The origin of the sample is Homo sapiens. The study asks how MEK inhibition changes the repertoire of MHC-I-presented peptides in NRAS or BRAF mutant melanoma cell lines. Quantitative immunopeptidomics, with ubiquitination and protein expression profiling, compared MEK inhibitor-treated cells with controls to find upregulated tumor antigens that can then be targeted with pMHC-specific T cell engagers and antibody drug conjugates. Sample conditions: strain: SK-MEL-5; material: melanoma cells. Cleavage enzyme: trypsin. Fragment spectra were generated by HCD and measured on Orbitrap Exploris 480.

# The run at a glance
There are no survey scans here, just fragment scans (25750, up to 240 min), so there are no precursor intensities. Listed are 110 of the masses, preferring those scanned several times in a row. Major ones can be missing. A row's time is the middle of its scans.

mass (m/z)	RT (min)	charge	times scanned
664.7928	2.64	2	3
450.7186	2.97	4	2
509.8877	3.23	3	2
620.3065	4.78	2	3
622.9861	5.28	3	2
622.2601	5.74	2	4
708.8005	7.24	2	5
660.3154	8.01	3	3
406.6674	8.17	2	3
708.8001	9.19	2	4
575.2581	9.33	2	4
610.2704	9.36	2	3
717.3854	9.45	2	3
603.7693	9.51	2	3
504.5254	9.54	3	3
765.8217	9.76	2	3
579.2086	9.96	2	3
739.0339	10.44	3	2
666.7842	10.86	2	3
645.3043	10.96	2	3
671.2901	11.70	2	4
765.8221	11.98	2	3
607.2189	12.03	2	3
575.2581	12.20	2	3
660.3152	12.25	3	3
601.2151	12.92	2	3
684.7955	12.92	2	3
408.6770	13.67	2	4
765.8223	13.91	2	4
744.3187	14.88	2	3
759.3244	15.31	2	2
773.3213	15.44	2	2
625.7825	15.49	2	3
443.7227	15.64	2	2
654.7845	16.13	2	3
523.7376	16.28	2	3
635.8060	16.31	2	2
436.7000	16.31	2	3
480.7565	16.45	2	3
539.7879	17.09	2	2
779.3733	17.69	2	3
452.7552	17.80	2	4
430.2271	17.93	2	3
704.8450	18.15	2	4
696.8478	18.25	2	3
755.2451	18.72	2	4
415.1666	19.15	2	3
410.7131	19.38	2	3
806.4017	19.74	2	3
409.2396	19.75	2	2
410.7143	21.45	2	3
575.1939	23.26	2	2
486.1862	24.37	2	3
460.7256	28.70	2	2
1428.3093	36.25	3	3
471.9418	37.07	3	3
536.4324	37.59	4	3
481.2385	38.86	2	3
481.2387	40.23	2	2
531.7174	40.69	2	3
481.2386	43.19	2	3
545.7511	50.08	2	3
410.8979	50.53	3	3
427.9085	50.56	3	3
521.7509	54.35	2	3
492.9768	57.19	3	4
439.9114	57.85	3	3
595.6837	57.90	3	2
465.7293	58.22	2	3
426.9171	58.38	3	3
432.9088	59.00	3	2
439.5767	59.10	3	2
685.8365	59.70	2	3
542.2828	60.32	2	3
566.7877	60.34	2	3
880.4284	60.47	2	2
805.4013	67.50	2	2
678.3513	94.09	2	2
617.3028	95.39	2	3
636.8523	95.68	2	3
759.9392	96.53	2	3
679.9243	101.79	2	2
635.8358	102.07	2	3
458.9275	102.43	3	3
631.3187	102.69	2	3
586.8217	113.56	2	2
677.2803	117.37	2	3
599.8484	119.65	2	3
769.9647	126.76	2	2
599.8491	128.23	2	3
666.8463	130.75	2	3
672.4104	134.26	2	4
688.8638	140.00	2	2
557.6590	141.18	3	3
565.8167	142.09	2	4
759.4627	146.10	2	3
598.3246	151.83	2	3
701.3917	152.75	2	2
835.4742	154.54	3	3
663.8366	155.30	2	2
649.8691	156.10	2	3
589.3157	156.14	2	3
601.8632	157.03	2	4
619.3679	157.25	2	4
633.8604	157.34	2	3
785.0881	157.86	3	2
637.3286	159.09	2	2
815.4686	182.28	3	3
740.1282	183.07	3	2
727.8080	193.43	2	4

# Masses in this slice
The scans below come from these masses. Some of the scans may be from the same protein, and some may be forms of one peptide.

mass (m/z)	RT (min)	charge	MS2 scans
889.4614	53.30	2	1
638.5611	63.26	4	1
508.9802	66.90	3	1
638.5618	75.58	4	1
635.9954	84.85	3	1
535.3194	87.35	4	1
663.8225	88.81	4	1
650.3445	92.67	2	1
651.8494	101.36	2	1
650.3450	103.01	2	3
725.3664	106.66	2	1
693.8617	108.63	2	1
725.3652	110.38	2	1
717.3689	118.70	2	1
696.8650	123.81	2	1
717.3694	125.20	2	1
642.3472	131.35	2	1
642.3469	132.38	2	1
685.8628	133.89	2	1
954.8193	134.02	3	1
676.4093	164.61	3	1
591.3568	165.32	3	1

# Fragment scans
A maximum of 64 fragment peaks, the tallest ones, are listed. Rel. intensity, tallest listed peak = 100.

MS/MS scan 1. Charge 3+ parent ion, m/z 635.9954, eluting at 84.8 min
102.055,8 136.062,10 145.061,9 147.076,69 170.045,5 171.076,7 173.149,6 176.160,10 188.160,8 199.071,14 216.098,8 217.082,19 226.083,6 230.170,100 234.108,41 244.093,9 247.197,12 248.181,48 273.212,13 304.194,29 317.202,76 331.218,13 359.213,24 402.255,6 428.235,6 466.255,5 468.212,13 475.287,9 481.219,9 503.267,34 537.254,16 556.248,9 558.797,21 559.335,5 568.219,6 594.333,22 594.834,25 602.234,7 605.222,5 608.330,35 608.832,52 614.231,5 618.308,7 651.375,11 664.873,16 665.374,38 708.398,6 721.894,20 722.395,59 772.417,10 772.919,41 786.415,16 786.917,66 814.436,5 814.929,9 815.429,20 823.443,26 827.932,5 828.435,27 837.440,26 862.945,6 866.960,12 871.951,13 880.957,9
Ion assignments: y1 +Q 147.076, y2 +S 234.108, b1 +(tmt)-T 331.218, b3 +VE 559.335, b6^2+ +TRD 466.255, b8^2+ +GQ 558.797, b9^2+ +V 608.330, b10^2+ +I 664.873, b11^2+ +N 721.894, b12^2+ +E 786.415, y2-18 216.098, y2-17 217.082, b13-18^2+ 827.932, imm. E 102.055, cleaved tag 230.170, b9^2+ isotope 608.832
Candidates, best first:
  (tmt)-TVETRDGQVINETSQ	confident

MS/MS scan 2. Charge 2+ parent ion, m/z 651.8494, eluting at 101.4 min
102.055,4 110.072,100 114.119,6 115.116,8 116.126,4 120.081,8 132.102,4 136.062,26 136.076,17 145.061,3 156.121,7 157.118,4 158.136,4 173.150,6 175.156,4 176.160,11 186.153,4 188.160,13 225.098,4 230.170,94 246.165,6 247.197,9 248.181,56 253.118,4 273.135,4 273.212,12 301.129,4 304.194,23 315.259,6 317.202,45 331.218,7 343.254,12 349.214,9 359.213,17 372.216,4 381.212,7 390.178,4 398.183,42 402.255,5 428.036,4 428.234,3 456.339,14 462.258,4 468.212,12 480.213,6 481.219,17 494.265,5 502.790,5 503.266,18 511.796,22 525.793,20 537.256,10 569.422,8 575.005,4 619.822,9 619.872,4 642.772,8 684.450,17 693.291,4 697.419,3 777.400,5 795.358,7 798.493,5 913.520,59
Ion assignments: y2 +YA 253.118, y3 +H 390.178, b1 +(tmt)-I 343.254, b2 +L 456.339, b3 +L 569.422, b4 +D 684.450, b5 +N 798.493, b6 +D 913.520, b7^2+ +H 525.793, a1 315.259, imm. H 110.072, imm. Y 136.076, cleaved tag 230.170
Candidates, best first:
  (tmt)-ILLDNDHYA	confident

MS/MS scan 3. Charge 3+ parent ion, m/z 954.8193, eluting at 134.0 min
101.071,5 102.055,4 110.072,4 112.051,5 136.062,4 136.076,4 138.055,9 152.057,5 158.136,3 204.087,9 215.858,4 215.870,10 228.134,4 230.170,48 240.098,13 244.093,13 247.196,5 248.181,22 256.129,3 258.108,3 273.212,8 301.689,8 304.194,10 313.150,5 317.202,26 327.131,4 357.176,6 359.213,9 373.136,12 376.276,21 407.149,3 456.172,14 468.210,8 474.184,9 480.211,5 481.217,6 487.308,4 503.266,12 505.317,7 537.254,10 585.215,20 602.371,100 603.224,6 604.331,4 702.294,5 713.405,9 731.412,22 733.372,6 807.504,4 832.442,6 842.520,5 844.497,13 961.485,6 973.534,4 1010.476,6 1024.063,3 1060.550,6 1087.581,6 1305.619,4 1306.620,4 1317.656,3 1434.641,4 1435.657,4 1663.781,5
Ion assignments: y1 +K(tmt) 376.276, y2 +E 505.317, y3 +P 602.371, y3^2+ 301.689, y4 +E 731.412, y5 +L 844.497, y6 +E 973.534, y7 +N 1087.581, b2 +(ac)-SQ 258.108, b3 +D 373.136, b4 +T 474.184, b5 +E 603.224, b6 +V 702.294, b9 +DMK(tmt) 1305.619, y2-18 487.308, y4-18 713.405, b2-18 240.098, b4-18 456.172, b5-18 585.215, a1 102.055, LN internal 228.134, QD internal 244.093, ELN internal 357.176, DMK(tmt) internal 604.331, DMK(tmt)E internal 733.372, imm. Q 101.071, cleaved tag 230.170, b9 isotope 1306.620
Candidates, best first:
  (ac)-SQDTEVDMK(tmt)EVELNELEPEK(tmt)	confident

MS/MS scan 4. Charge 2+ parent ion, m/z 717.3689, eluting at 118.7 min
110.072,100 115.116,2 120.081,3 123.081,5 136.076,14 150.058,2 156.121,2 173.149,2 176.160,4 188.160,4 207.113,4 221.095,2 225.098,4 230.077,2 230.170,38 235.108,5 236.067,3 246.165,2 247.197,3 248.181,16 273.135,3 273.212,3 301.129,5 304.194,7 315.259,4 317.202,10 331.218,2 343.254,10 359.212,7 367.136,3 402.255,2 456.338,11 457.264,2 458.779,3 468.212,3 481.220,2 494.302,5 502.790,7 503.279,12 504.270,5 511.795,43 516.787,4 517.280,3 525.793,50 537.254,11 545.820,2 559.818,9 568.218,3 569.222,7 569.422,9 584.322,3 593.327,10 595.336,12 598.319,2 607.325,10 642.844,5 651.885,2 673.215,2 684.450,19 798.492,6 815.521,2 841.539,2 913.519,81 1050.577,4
Relative to scan 2, this peptide measures about 131.04 Da heavier. Shared peaks include that scan's b1, b2, b3, b4, b5, b6 and b7^2+.
Ion assignments: y1 +M 150.058, y2 +A 221.095, b1 +(tmt)-I 343.254, b2 +L 456.338, b3 +L 569.422, b4 +D 684.450, b5 +N 798.492, b6 +D 913.519, b7 +H 1050.577, b7^2+ 525.793, b8^2+ +Y 607.325, b9^2+ +A 642.844, y6-17^2+ 367.136, b7-18^2+ 516.787, b7-17^2+ 517.280, b8-18^2+ 598.319, a1 315.259, YA-28 internal 207.113, DN internal 230.077, YA internal 235.108, HY-28 internal 273.135, HY internal 301.129, imm. H 110.072, imm. Y 136.076, cleaved tag 230.170
Candidates, best first:
  (tmt)-ILLDNDHYAM	confident

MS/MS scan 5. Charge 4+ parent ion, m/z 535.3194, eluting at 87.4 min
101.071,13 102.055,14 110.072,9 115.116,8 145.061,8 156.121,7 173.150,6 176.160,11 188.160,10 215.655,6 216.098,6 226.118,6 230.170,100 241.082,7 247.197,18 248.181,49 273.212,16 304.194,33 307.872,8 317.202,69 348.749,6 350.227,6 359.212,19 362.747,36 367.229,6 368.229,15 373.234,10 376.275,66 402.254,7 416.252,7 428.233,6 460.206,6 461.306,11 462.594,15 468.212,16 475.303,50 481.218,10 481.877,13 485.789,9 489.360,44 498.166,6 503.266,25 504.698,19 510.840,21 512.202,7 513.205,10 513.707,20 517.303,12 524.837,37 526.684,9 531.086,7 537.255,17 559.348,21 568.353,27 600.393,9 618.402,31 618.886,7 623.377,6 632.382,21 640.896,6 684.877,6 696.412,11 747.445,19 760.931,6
Ion assignments: y1 +K(tmt) 376.275, y2 +L 489.360, y3 +E 618.402, y4 +E 747.445, b1 +(tmt)-H 367.229, b2^2+ +K(tmt) 362.747, b4^2+ +PQ 475.303, b4^3+ 317.202, b5^2+ +V 524.837, b5^3+ 350.227, b6^2+ +S 568.353, b7^2+ +Q 632.382, b8^2+ +Q 696.412, b9^2+ +E 760.931, y3-18 600.393, b6-18^2+ 559.348, b7-18^2+ 623.377, SQ internal 216.098, PQ internal 226.118, imm. Q 101.071, imm. E 102.055, imm. H 110.072, cleaved tag 230.170
Candidates, best first:
  (tmt)-HK(tmt)PQVSQQEELK(tmt)	confident

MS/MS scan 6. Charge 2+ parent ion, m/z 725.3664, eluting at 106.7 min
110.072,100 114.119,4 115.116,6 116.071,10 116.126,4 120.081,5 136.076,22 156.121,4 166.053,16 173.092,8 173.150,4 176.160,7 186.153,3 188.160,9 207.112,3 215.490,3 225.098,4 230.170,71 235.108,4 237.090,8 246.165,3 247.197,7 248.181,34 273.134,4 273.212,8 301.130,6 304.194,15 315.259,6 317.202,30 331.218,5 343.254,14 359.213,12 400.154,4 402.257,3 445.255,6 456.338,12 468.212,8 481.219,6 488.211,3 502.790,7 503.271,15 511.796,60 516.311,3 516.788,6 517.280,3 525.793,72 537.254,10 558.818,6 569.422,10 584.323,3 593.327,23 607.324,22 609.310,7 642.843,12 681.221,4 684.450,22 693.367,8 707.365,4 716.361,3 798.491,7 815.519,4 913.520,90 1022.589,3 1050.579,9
Compared with scan 4, this peptide measures about 15.99 Da heavier. The peaks in common include that scan's b3, b4, b5, b6, b7, b7^2+, b8^2+ and b9^2+. Moved by the same mass: that scan's y1 to 166.053, y2 to 237.090.
Ion assignments: y1 +M(ox) 166.053, y2 +A 237.090, y3 +Y 400.154, b1 +(tmt)-I 343.254, b2 +L 456.338, b3 +L 569.422, b4 +D 684.450, b5 +N 798.491, b6 +D 913.520, b7 +H 1050.579, b7^2+ 525.793, b8^2+ +Y 607.324, b9^2+ +A 642.843, y2-64 173.092, b7-18^2+ 516.788, b7-17^2+ 517.280, a1 315.259, a7 1022.589, precursor-64^2+ 693.367, precursor-18^2+ 716.361, YA-28 internal 207.112, YA internal 235.108, HY-28 internal 273.134, HY internal 301.130, imm. H 110.072, imm. Y 136.076, cleaved tag 230.170
Candidates, best first:
  (tmt)-ILLDNDHYAM(ox)	confident

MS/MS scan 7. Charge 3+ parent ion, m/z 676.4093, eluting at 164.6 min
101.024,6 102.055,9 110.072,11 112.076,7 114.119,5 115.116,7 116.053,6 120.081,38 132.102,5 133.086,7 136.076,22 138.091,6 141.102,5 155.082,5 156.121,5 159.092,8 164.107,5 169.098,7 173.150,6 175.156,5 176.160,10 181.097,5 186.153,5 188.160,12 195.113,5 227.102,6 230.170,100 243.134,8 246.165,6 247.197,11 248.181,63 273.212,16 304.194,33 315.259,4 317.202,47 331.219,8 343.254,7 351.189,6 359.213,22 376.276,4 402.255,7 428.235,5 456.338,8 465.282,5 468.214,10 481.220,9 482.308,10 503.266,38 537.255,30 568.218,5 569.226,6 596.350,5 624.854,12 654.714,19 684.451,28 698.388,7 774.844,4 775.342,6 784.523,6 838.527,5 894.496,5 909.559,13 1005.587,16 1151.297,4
Ion assignments: y4 482.308, y5 +N 596.350, y9 1005.587, b1 +(tmt)-I 343.254, b2 +L 456.338, b4 +LD 684.451, b6 +PG 838.527, b7 +A 909.559, y4-17 465.282, a1 315.259, cleaved tag 230.170
Candidates, best first:
  (tmt)-ILLDPGALPALQNPPIR	probable

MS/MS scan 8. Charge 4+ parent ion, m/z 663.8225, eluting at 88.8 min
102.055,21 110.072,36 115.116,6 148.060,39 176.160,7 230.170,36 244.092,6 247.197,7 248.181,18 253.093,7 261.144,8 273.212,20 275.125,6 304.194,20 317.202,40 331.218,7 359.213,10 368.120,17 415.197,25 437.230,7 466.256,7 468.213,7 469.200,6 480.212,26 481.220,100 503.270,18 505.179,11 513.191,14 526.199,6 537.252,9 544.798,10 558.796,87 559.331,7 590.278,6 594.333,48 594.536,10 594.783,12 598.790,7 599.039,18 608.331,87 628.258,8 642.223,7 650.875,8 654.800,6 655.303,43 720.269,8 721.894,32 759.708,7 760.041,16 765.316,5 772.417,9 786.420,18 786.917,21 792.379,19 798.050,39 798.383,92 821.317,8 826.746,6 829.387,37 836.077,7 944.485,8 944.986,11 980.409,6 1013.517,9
Against scan 1, the neutral mass is about 746.30 Da heavier. Shared peaks include that scan's b1, b3, b6^2+, b8^2+, b9^2+, b11^2+ and b12^2+. Shifted by that mass: scan 1's y2 to 980.409 (y8 here).
Ion assignments: y1 +E 148.060, y2 +L 261.144, y5 +HDD 628.258, y6 +H 765.316, y8 +SQ 980.409, b1 +(tmt)-T 331.218, b3 +VE 559.331, b6^2+ +TRD 466.256, b8^2+ +GQ 558.796, b9^2+ +V 608.331, b11^2+ +IN 721.894, b12^2+ +E 786.420, b15^2+ +TSQ 944.485, b18^3+ +HHD 759.708, b19^3+ +D 798.050, HDD internal 368.120, HHDD internal 505.179, imm. E 102.055, imm. H 110.072, cleaved tag 230.170, b18^3+ isotope 760.041, b12^2+ isotope 786.917, b19^3+ isotope 798.383, b15^2+ isotope 944.986
Candidates, best first:
  (tmt)-TVETRDGQVINETSQHHDDLE	confident

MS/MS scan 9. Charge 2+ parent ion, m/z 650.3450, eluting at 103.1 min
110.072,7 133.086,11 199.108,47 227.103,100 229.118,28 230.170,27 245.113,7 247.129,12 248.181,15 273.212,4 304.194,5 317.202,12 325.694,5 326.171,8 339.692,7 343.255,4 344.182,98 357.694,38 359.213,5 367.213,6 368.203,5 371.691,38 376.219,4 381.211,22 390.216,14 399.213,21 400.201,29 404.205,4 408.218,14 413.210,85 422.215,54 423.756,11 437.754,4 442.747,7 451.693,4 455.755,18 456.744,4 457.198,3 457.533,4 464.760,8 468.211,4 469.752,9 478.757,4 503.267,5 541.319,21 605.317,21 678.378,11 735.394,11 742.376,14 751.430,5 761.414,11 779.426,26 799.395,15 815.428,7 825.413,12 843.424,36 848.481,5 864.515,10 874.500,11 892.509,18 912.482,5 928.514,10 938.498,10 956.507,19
Ion assignments: y2 +EV 247.129, y3 +P 344.182, b1 +(tmt)-L 343.255, b3 +M(ox)D 605.317, b4 +H 742.376, b4^2+ 371.691, b5 +T 843.424, b5^2+ 422.215, b6 +I 956.507, b6^2+ 478.757, y2-18 229.118, y3-18 326.171, b3-64 541.319, b4-64 678.378, b5-64 779.426, b5-18 825.413, b5-18^2+ 413.210, b6-64 892.509, b6-18 938.498, b6-18^2+ 469.752, a5 815.428, a6 928.514, PE-28 internal 199.108, PE internal 227.103, imm. H 110.072, cleaved tag 230.170
Candidates, best first:
  (tmt)-LM(ox)DHTIPEV	confident

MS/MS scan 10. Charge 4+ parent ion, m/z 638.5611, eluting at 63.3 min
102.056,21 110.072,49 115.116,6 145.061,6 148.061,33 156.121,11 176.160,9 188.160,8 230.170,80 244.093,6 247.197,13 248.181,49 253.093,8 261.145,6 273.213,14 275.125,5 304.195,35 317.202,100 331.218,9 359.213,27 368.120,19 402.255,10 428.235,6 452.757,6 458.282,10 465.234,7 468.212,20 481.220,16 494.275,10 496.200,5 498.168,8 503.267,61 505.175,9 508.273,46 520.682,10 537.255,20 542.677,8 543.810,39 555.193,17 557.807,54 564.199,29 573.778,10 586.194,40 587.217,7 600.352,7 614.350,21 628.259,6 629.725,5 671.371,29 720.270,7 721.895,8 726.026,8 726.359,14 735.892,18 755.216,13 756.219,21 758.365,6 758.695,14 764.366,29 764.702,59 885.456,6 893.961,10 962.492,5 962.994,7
Against scan 8, the neutral mass is about 101.05 Da lighter. Recurring here: scan 8's y1, y2 and y5. Moved by the same mass, divided by the ion's charge: that scan's b3 to 458.282 (b2 here), b8^2+ to 508.273 (b7^2+ here), b9^2+ to 557.807 (b8^2+ here), b11^2+ to 671.371 (b10^2+ here), b12^2+ to 735.892 (b11^2+ here).
Ion assignments: y1 +E 148.061, y2 +L 261.145, y5 +HDD 628.259, b2 +(tmt)-VE 458.282, b7^2+ 508.273, b8^2+ +V 557.807, b9^2+ +I 614.350, b10^2+ +N 671.371, b11^2+ +E 735.892, b14^2+ +TSQ 893.961, b15^2+ +H 962.492, b17^3+ +HD 726.026, b18^3+ +D 764.366, b14-17^2+ 885.456, HDD internal 368.120, imm. E 102.056, imm. H 110.072, cleaved tag 230.170, b17^3+ isotope 726.359, b18^3+ isotope 764.702, b15^2+ isotope 962.994
Candidates, best first:
  (tmt)-VETRDGQVINETSQHHDDLE	confident

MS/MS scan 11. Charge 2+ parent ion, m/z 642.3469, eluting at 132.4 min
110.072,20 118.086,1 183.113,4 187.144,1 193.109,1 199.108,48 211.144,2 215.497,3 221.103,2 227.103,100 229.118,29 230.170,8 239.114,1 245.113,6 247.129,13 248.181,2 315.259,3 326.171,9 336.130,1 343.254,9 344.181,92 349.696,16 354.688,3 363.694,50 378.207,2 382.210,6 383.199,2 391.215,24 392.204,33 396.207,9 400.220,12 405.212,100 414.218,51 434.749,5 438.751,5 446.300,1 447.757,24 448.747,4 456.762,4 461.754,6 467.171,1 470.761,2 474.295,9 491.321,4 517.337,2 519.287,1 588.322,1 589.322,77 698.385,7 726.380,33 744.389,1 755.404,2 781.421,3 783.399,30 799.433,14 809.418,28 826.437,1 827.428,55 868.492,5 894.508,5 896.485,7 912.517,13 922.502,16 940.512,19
Compared with scan 9, the neutral mass is about 16.00 Da lighter. Recurring here: that scan's b1, y2 and y3. Moved by the same mass, divided by the ion's charge: that scan's b3 to 589.322, b4 to 726.380, b4^2+ to 363.694, b5 to 827.428, b5^2+ to 414.218.
Ion assignments: y1 +V 118.086, y2 +E 247.129, y3 +P 344.181, b1 +(tmt)-L 343.254, b2 +M 474.295, b3 +D 589.322, b4 +H 726.380, b4^2+ 363.694, b5 +T 827.428, b5^2+ 414.218, b6 +I 940.512, b6^2+ 470.761, b7^2+ +P 519.287, y2-18 229.118, y3-18 326.171, b4-18^2+ 354.688, b5-18 809.418, b5-18^2+ 405.212, b6-18 922.502, b6-18^2+ 461.754, a1 315.259, a2 446.300, a4 698.385, a5 799.433, a6 912.517, PE-28 internal 199.108, IP internal 211.144, HT-18 internal 221.103, PE internal 227.103, HT internal 239.114, imm. H 110.072, cleaved tag 230.170
Candidates, best first:
  (tmt)-LMDHTIPEV	confident

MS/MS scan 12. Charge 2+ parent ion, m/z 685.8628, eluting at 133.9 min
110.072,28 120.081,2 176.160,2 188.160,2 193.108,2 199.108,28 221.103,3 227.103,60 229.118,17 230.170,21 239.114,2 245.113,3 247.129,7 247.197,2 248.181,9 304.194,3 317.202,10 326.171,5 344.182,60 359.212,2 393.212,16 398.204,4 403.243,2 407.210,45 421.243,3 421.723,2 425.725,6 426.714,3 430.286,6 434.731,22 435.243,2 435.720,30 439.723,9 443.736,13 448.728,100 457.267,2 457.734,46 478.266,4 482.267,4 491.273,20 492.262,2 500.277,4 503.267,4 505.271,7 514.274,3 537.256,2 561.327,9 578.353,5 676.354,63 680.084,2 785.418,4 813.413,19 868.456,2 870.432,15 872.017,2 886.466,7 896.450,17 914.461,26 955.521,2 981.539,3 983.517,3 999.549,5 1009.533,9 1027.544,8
Relative to scan 11, this peptide measures about 87.03 Da heavier. Shared peaks include that scan's y2 and y3. Shifted by that mass, divided by the ion's charge: scan 11's b1 to 430.286 (b2 here), b2 to 561.327 (b3 here), b3 to 676.354 (b4 here), b4 to 813.413 (b5 here), b4^2+ to 407.210 (b5^2+ here).
Ion assignments: y2 +EV 247.129, y3 +P 344.182, y4 +I 457.267, b1 +(tmt)-S 317.202, b2 +L 430.286, b3 +M 561.327, b4 +D 676.354, b5 +H 813.413, b5^2+ 407.210, b6 +T 914.461, b6^2+ 457.734, b7 +I 1027.544, b7^2+ 514.274, y2-18 229.118, y3-18 326.171, b5-18^2+ 398.204, b6-18 896.450, b6-18^2+ 448.728, b7-18 1009.533, b7-18^2+ 505.271, a5 785.418, a6 886.466, a7 999.549, PE-28 internal 199.108, HT-18 internal 221.103, PE internal 227.103, HT internal 239.114, imm. H 110.072, cleaved tag 230.170
Candidates, best first:
  (tmt)-SLMDHTIPEV	confident

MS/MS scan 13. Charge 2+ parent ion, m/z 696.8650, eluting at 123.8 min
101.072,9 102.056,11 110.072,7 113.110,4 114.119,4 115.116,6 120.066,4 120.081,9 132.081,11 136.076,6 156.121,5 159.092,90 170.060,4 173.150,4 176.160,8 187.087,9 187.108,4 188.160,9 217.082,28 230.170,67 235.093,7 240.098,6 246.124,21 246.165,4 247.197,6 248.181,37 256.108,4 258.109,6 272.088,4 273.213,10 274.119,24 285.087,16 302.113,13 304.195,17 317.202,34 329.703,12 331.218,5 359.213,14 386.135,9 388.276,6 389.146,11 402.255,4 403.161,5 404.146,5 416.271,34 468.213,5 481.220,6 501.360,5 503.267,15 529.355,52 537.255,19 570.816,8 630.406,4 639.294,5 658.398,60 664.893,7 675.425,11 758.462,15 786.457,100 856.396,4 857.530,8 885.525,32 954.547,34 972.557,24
Ion assignments: y1 +T 120.066, y2 +D 235.093, b1 +(tmt)-S 317.202, b2 +V 416.271, b3 +I 529.355, b4 +E 658.398, b5 +Q 786.457, b6 +V 885.525, b7 +S 972.557, y1-18 102.056, y2-18 217.082, y3-18 403.161, b7-18 954.547, a2 388.276, a3 501.360, a4 630.406, a5 758.462, a6 857.530, VS internal 187.108, EQ-18 internal 240.098, SW-28 internal 246.124, SW-18 internal 256.108, EQ internal 258.109, SW internal 274.119, WD internal 302.113, SWD internal 389.146, imm. Q 101.072, imm. W 159.092, cleaved tag 230.170
Candidates, best first:
  (tmt)-SVIEQVSWDT	confident

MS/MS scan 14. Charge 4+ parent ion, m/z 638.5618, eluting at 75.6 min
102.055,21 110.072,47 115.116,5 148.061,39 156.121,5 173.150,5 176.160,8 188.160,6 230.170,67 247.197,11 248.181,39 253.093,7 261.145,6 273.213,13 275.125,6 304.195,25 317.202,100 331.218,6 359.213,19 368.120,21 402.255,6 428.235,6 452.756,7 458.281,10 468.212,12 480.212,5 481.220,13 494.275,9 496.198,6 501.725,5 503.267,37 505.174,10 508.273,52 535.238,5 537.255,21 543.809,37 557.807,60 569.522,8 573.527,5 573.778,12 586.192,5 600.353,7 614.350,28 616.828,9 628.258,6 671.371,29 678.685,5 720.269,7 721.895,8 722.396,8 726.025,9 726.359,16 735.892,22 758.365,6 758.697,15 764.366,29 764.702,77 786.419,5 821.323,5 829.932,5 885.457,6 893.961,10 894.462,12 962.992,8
The same precursor as scan 10, but 12 min later. Shared peaks include scan 10's b10^2+, b11^2+, b14^2+, b17^3+, b18^3+, y1, y2 and y5.
Ion assignments: y1 +E 148.061, y2 +L 261.145, y5 +HDD 628.258, b2 +(tmt)-VE 458.281, b7^2+ 508.273, b8^2+ +V 557.807, b9^2+ +I 614.350, b10^2+ +N 671.371, b11^2+ +E 735.892, b12^2+ +T 786.419, b13^2+ +S 829.932, b14^2+ +Q 893.961, b17^3+ +HHD 726.025, b18^3+ +D 764.366, HDD internal 368.120, imm. E 102.055, imm. H 110.072, cleaved tag 230.170, b17^3+ isotope 726.359, b18^3+ isotope 764.702, b14^2+ isotope 894.462
Candidates, best first:
  (tmt)-VETRDGQVINETSQHHDDLE	confident

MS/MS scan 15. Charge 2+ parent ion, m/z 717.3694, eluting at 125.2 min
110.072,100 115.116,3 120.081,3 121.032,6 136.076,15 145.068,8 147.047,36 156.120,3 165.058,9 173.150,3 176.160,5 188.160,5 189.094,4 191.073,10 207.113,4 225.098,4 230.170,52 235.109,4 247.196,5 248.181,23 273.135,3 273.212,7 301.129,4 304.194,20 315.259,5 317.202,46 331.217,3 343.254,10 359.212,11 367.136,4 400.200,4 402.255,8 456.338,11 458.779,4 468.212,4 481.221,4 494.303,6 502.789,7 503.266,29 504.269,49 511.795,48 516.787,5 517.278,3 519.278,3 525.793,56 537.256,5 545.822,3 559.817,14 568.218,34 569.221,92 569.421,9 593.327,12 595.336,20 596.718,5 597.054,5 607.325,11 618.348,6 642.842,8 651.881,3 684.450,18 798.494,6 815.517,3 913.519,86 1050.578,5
Same precursor as scan 4, but 7 min later. The peaks in common include that scan's b3, b4, b5, b6, b7, b7^2+, b8^2+ and b9^2+.
Ion assignments: b1 +(tmt)-I 343.254, b2 +L 456.338, b3 +L 569.421, b4 +D 684.450, b5 +N 798.494, b6 +D 913.519, b7 +H 1050.578, b7^2+ 525.793, b8^2+ +Y 607.325, b9^2+ +A 642.842, y6-17^2+ 367.136, b7-18^2+ 516.787, b7-17^2+ 517.278, a1 315.259, imm. H 110.072, imm. Y 136.076, cleaved tag 230.170
Candidates, best first:
  (tmt)-ILLDNDHYAM	confident

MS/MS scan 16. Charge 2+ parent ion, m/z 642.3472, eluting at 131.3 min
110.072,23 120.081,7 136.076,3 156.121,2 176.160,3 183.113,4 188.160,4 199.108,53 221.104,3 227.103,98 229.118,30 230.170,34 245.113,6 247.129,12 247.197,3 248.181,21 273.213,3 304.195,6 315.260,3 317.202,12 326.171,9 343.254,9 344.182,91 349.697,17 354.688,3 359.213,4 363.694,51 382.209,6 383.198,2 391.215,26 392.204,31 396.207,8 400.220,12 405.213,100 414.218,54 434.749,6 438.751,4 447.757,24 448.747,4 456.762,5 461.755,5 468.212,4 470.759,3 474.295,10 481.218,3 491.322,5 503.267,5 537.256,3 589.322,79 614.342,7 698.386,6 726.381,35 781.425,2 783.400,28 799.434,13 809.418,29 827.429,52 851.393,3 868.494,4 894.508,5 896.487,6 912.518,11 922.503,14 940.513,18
The same precursor as scan 11. Shared peaks include scan 11's b4, b4^2+, b5, b5^2+, b6, b6^2+, y2 and y3.
Ion assignments: y2 +EV 247.129, y3 +P 344.182, b1 +(tmt)-L 343.254, b2 +M 474.295, b3 +D 589.322, b4 +H 726.381, b4^2+ 363.694, b5 +T 827.429, b5^2+ 414.218, b6 +I 940.513, b6^2+ 470.759, y2-18 229.118, y3-18 326.171, b4-18^2+ 354.688, b5-18 809.418, b5-18^2+ 405.213, b6-18 922.503, b6-18^2+ 461.755, a1 315.260, a4 698.386, a5 799.434, a6 912.518, PE-28 internal 199.108, PE internal 227.103, imm. H 110.072, cleaved tag 230.170
Candidates, best first:
  (tmt)-LMDHTIPEV	confident

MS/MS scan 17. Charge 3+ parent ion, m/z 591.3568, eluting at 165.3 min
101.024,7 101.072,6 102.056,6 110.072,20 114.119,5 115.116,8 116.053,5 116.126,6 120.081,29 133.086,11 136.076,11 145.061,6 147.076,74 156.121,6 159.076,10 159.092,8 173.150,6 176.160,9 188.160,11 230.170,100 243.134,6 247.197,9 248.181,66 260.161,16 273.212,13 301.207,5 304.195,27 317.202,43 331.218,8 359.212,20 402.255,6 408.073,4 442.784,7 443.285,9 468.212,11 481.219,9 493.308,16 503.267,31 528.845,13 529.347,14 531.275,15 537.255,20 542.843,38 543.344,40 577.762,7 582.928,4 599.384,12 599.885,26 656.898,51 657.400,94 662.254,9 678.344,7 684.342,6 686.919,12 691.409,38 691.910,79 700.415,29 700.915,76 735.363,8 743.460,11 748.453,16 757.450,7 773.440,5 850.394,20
Ion assignments: y1 +Q 147.076, y2 +L 260.161, b1 +(tmt)-A 301.207, b4^2+ +K(tmt)PE 442.784, b5^2+ +T 493.308, b6^2+ +V 542.843, b7^2+ +I 599.384, b8^2+ +D 656.898, b9^2+ +S 700.415, y2-17 243.134, b9-18^2+ 691.409, a1 273.212, imm. Q 101.072, imm. E 102.056, cleaved tag 230.170, b6^2+ isotope 543.344
Candidates, best first:
  (tmt)-AK(tmt)PETVIDSLLQ	confident

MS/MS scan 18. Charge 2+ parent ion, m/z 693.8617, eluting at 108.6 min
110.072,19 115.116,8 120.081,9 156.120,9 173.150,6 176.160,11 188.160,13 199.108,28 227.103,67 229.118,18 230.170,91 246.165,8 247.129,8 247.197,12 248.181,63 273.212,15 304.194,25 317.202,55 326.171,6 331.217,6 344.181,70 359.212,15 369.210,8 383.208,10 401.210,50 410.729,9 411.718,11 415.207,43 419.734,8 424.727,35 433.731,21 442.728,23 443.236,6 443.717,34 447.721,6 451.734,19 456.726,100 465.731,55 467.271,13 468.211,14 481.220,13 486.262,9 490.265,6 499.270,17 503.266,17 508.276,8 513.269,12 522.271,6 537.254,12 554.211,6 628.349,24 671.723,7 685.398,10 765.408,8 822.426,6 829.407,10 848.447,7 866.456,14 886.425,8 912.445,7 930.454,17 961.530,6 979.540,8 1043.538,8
Against scan 12, the neutral mass is about 16.00 Da heavier. Recurring here: that scan's b1, y2 and y3. Shifted by that mass, divided by the ion's charge: scan 12's b5 to 829.407, b5^2+ to 415.207, b6 to 930.454, b6^2+ to 465.731, b7 to 1043.538.
Ion assignments: y2 +EV 247.129, y3 +P 344.181, b1 +(tmt)-S 317.202, b5 829.407, b5^2+ 415.207, b6 +T 930.454, b6^2+ 465.731, b7 +I 1043.538, b7^2+ 522.271, y2-18 229.118, y3-18 326.171, b4-64 628.349, b5-64 765.408, b6-64 866.456, b6-18 912.445, b6-18^2+ 456.726, b7-64 979.540, b7-18^2+ 513.269, imm. H 110.072, cleaved tag 230.170
Candidates, best first:
  (tmt)-SLM(ox)DHTIPEV	probable

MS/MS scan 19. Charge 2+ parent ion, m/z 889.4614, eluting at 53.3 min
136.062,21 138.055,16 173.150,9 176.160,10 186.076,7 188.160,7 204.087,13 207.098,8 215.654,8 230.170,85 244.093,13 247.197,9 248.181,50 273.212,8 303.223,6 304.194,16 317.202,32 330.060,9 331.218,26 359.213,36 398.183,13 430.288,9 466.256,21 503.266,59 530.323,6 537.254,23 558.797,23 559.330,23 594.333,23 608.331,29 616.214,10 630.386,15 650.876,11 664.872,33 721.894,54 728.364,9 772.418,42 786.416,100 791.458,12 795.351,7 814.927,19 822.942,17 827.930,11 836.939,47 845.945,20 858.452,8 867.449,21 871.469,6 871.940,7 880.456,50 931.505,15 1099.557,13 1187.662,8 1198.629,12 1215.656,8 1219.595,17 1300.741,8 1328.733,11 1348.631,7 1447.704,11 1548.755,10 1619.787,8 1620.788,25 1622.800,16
Relative to scan 1, this peptide measures about 128.06 Da lighter. Shared peaks include that scan's b1, b3, b8^2+, b9^2+, b10^2+, b11^2+ and b12^2+.
Ion assignments: y2 +TS 207.098, y11 1219.595, y12 +E 1348.631, y13 +V 1447.704, b1 +(tmt)-T 331.218, b2 +V 430.288, b3 +E 559.330, b6 +TRD 931.505, b8^2+ +GQ 558.797, b9 +V 1215.656, b9^2+ 608.331, b10 +I 1328.733, b10^2+ 664.872, b11^2+ +N 721.894, b12^2+ +E 786.416, b13^2+ +T 836.939, b8-17 1099.557, b9-17 1198.629, b13-18^2+ 827.930, a1 303.223, a9 1187.662, a10 1300.741, precursor-18^2+ 880.456, cleaved tag 230.170
Candidates, best first:
  (tmt)-TVETRDGQVINETS	confident

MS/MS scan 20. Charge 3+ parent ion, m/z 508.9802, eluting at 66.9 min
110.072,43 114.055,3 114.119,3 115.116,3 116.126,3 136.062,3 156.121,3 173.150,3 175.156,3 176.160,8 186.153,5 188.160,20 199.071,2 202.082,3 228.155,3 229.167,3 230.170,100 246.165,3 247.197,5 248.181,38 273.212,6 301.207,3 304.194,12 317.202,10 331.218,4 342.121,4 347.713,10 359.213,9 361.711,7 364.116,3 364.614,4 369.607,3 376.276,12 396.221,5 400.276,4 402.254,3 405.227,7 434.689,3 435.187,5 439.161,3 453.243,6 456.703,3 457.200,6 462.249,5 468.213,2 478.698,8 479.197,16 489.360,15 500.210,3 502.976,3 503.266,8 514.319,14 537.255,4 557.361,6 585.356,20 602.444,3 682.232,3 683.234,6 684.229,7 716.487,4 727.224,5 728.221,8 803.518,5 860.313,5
Ion assignments: y1 +K(tmt) 376.276, y2 +L 489.360, y3 +I 602.444, y4 +N 716.487, y5 +S 803.518, b1 +(tmt)-A 301.207, b2 +V 400.276, b3 +N 514.319, b4 +A 585.356, b5^2+ +H 361.711, b6^2+ +S 405.227, b7^2+ +N 462.249, b6-18^2+ 396.221, b7-18^2+ 453.243, a1 273.212, a4 557.361, precursor-18^3+ 502.976, imm. H 110.072, cleaved tag 230.170
Candidates, best first:
  (tmt)-AVNAHSNILK(tmt)	confident

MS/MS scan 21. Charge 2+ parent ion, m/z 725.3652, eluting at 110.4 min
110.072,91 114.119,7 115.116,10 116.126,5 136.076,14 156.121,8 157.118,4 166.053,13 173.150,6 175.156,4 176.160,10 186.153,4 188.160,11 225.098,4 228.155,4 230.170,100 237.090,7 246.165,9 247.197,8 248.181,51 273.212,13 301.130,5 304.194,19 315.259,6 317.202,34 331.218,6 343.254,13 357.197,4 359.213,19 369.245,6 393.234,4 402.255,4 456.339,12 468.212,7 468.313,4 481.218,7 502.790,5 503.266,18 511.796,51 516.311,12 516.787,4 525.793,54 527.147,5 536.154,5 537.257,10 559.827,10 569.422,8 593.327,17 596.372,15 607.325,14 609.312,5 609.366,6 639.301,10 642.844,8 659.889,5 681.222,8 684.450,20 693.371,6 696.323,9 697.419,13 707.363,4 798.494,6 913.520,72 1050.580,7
Same precursor as scan 6, but 4 min later. Shared peaks include that scan's b5, b6, b7, b7^2+, b8^2+, b9^2+, y1 and y2.
Ion assignments: y1 +M(ox) 166.053, y2 +A 237.090, b1 +(tmt)-I 343.254, b2 +L 456.339, b3 +L 569.422, b4 +D 684.450, b5 +N 798.494, b6 +D 913.520, b7 +H 1050.580, b7^2+ 525.793, b8^2+ +Y 607.325, b9^2+ +A 642.844, b7-18^2+ 516.787, a1 315.259, precursor-64^2+ 693.371, imm. H 110.072, imm. Y 136.076, cleaved tag 230.170
Candidates, best first:
  (tmt)-ILLDNDHYAM(ox)	confident

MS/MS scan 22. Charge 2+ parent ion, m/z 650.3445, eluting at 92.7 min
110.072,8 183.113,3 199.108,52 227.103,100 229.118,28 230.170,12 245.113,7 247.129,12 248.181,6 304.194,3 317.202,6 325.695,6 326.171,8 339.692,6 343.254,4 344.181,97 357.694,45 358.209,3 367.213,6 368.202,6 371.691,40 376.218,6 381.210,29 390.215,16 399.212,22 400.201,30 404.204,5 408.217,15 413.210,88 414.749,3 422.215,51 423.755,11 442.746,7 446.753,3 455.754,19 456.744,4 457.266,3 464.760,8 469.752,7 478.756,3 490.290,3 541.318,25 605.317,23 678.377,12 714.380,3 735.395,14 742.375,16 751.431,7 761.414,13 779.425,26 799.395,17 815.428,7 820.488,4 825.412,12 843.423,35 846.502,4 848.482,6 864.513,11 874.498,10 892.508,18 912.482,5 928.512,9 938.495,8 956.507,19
Same precursor as scan 9, but 10 min earlier. Shared peaks include that scan's b4, b4^2+, b5, b5^2+, b6, b6^2+, y2 and y3.
Ion assignments: y2 +EV 247.129, y3 +P 344.181, y4 +I 457.266, b1 +(tmt)-L 343.254, b2 +M(ox) 490.290, b3 +D 605.317, b4 +H 742.375, b4^2+ 371.691, b5 +T 843.423, b5^2+ 422.215, b6 +I 956.507, b6^2+ 478.756, y2-18 229.118, y3-18 326.171, b3-64 541.318, b4-64 678.377, b5-64 779.425, b5-18 825.412, b5-18^2+ 413.210, b6-64 892.508, b6-18 938.495, b6-18^2+ 469.752, a4 714.380, a5 815.428, a6 928.512, PE-28 internal 199.108, PE internal 227.103, imm. H 110.072, cleaved tag 230.170
Candidates, best first:
  (tmt)-LM(ox)DHTIPEV	confident

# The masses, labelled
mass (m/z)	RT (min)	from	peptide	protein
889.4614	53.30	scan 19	(tmt)-TVETRDGQVINETS	VIM
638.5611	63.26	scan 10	(tmt)-VETRDGQVINETSQHHDDLE	VIM
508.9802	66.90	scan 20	(tmt)-AVNAHSNILK(tmt)	IMMT
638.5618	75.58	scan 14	(tmt)-VETRDGQVINETSQHHDDLE	VIM
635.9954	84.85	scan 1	(tmt)-TVETRDGQVINETSQ	VIM
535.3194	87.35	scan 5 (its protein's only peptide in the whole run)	(tmt)-HK(tmt)PQVSQQEELK(tmt)	UQCC6 (rests on one peptide)
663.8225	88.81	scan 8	(tmt)-TVETRDGQVINETSQHHDDLE	VIM
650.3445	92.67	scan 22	(tmt)-LM(ox)DHTIPEV	SDCBP
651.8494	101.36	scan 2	(tmt)-ILLDNDHYA	LONP2
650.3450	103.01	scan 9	(tmt)-LM(ox)DHTIPEV	SDCBP
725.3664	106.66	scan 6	(tmt)-ILLDNDHYAM(ox)	LONP2
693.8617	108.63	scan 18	(tmt)-SLM(ox)DHTIPEV	SDCBP
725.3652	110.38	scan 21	(tmt)-ILLDNDHYAM(ox)	LONP2
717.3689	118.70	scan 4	(tmt)-ILLDNDHYAM	LONP2
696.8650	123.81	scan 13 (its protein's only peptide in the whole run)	(tmt)-SVIEQVSWDT	MPRIP (rests on one peptide)
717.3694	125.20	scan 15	(tmt)-ILLDNDHYAM	LONP2
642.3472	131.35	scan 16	(tmt)-LMDHTIPEV	SDCBP
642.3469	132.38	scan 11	(tmt)-LMDHTIPEV	SDCBP
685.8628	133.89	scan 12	(tmt)-SLMDHTIPEV	SDCBP
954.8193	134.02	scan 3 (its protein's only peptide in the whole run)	(ac)-SQDTEVDMK(tmt)EVELNELEPEK(tmt)	SLC3A2 (rests on one peptide)
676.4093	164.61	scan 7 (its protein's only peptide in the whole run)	(tmt)-ILLDPGALPALQNPPIR	TGFBR3 (rests on one peptide)
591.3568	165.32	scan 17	(tmt)-AK(tmt)PETVIDSLLQ	KIF3A

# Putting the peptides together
- Scans 1, 8, 10, 14 and 19: 4 peptides of Vimentin (VIM, P08670). These scans cover residues 446-466 of its 466 residues.
- Scans 2, 4, 6, 15 and 21: 2 peptides of Lon protease homolog 2, peroxisomal (LONP2, Q86WA8). These scans cover residues 337-346 of its 852 residues.
- Scans 9, 11, 12, 16, 18 and 22: 2 peptides of Syntenin-1 (SDCBP, O00560). These scans cover residues 289-298 of its 298 residues.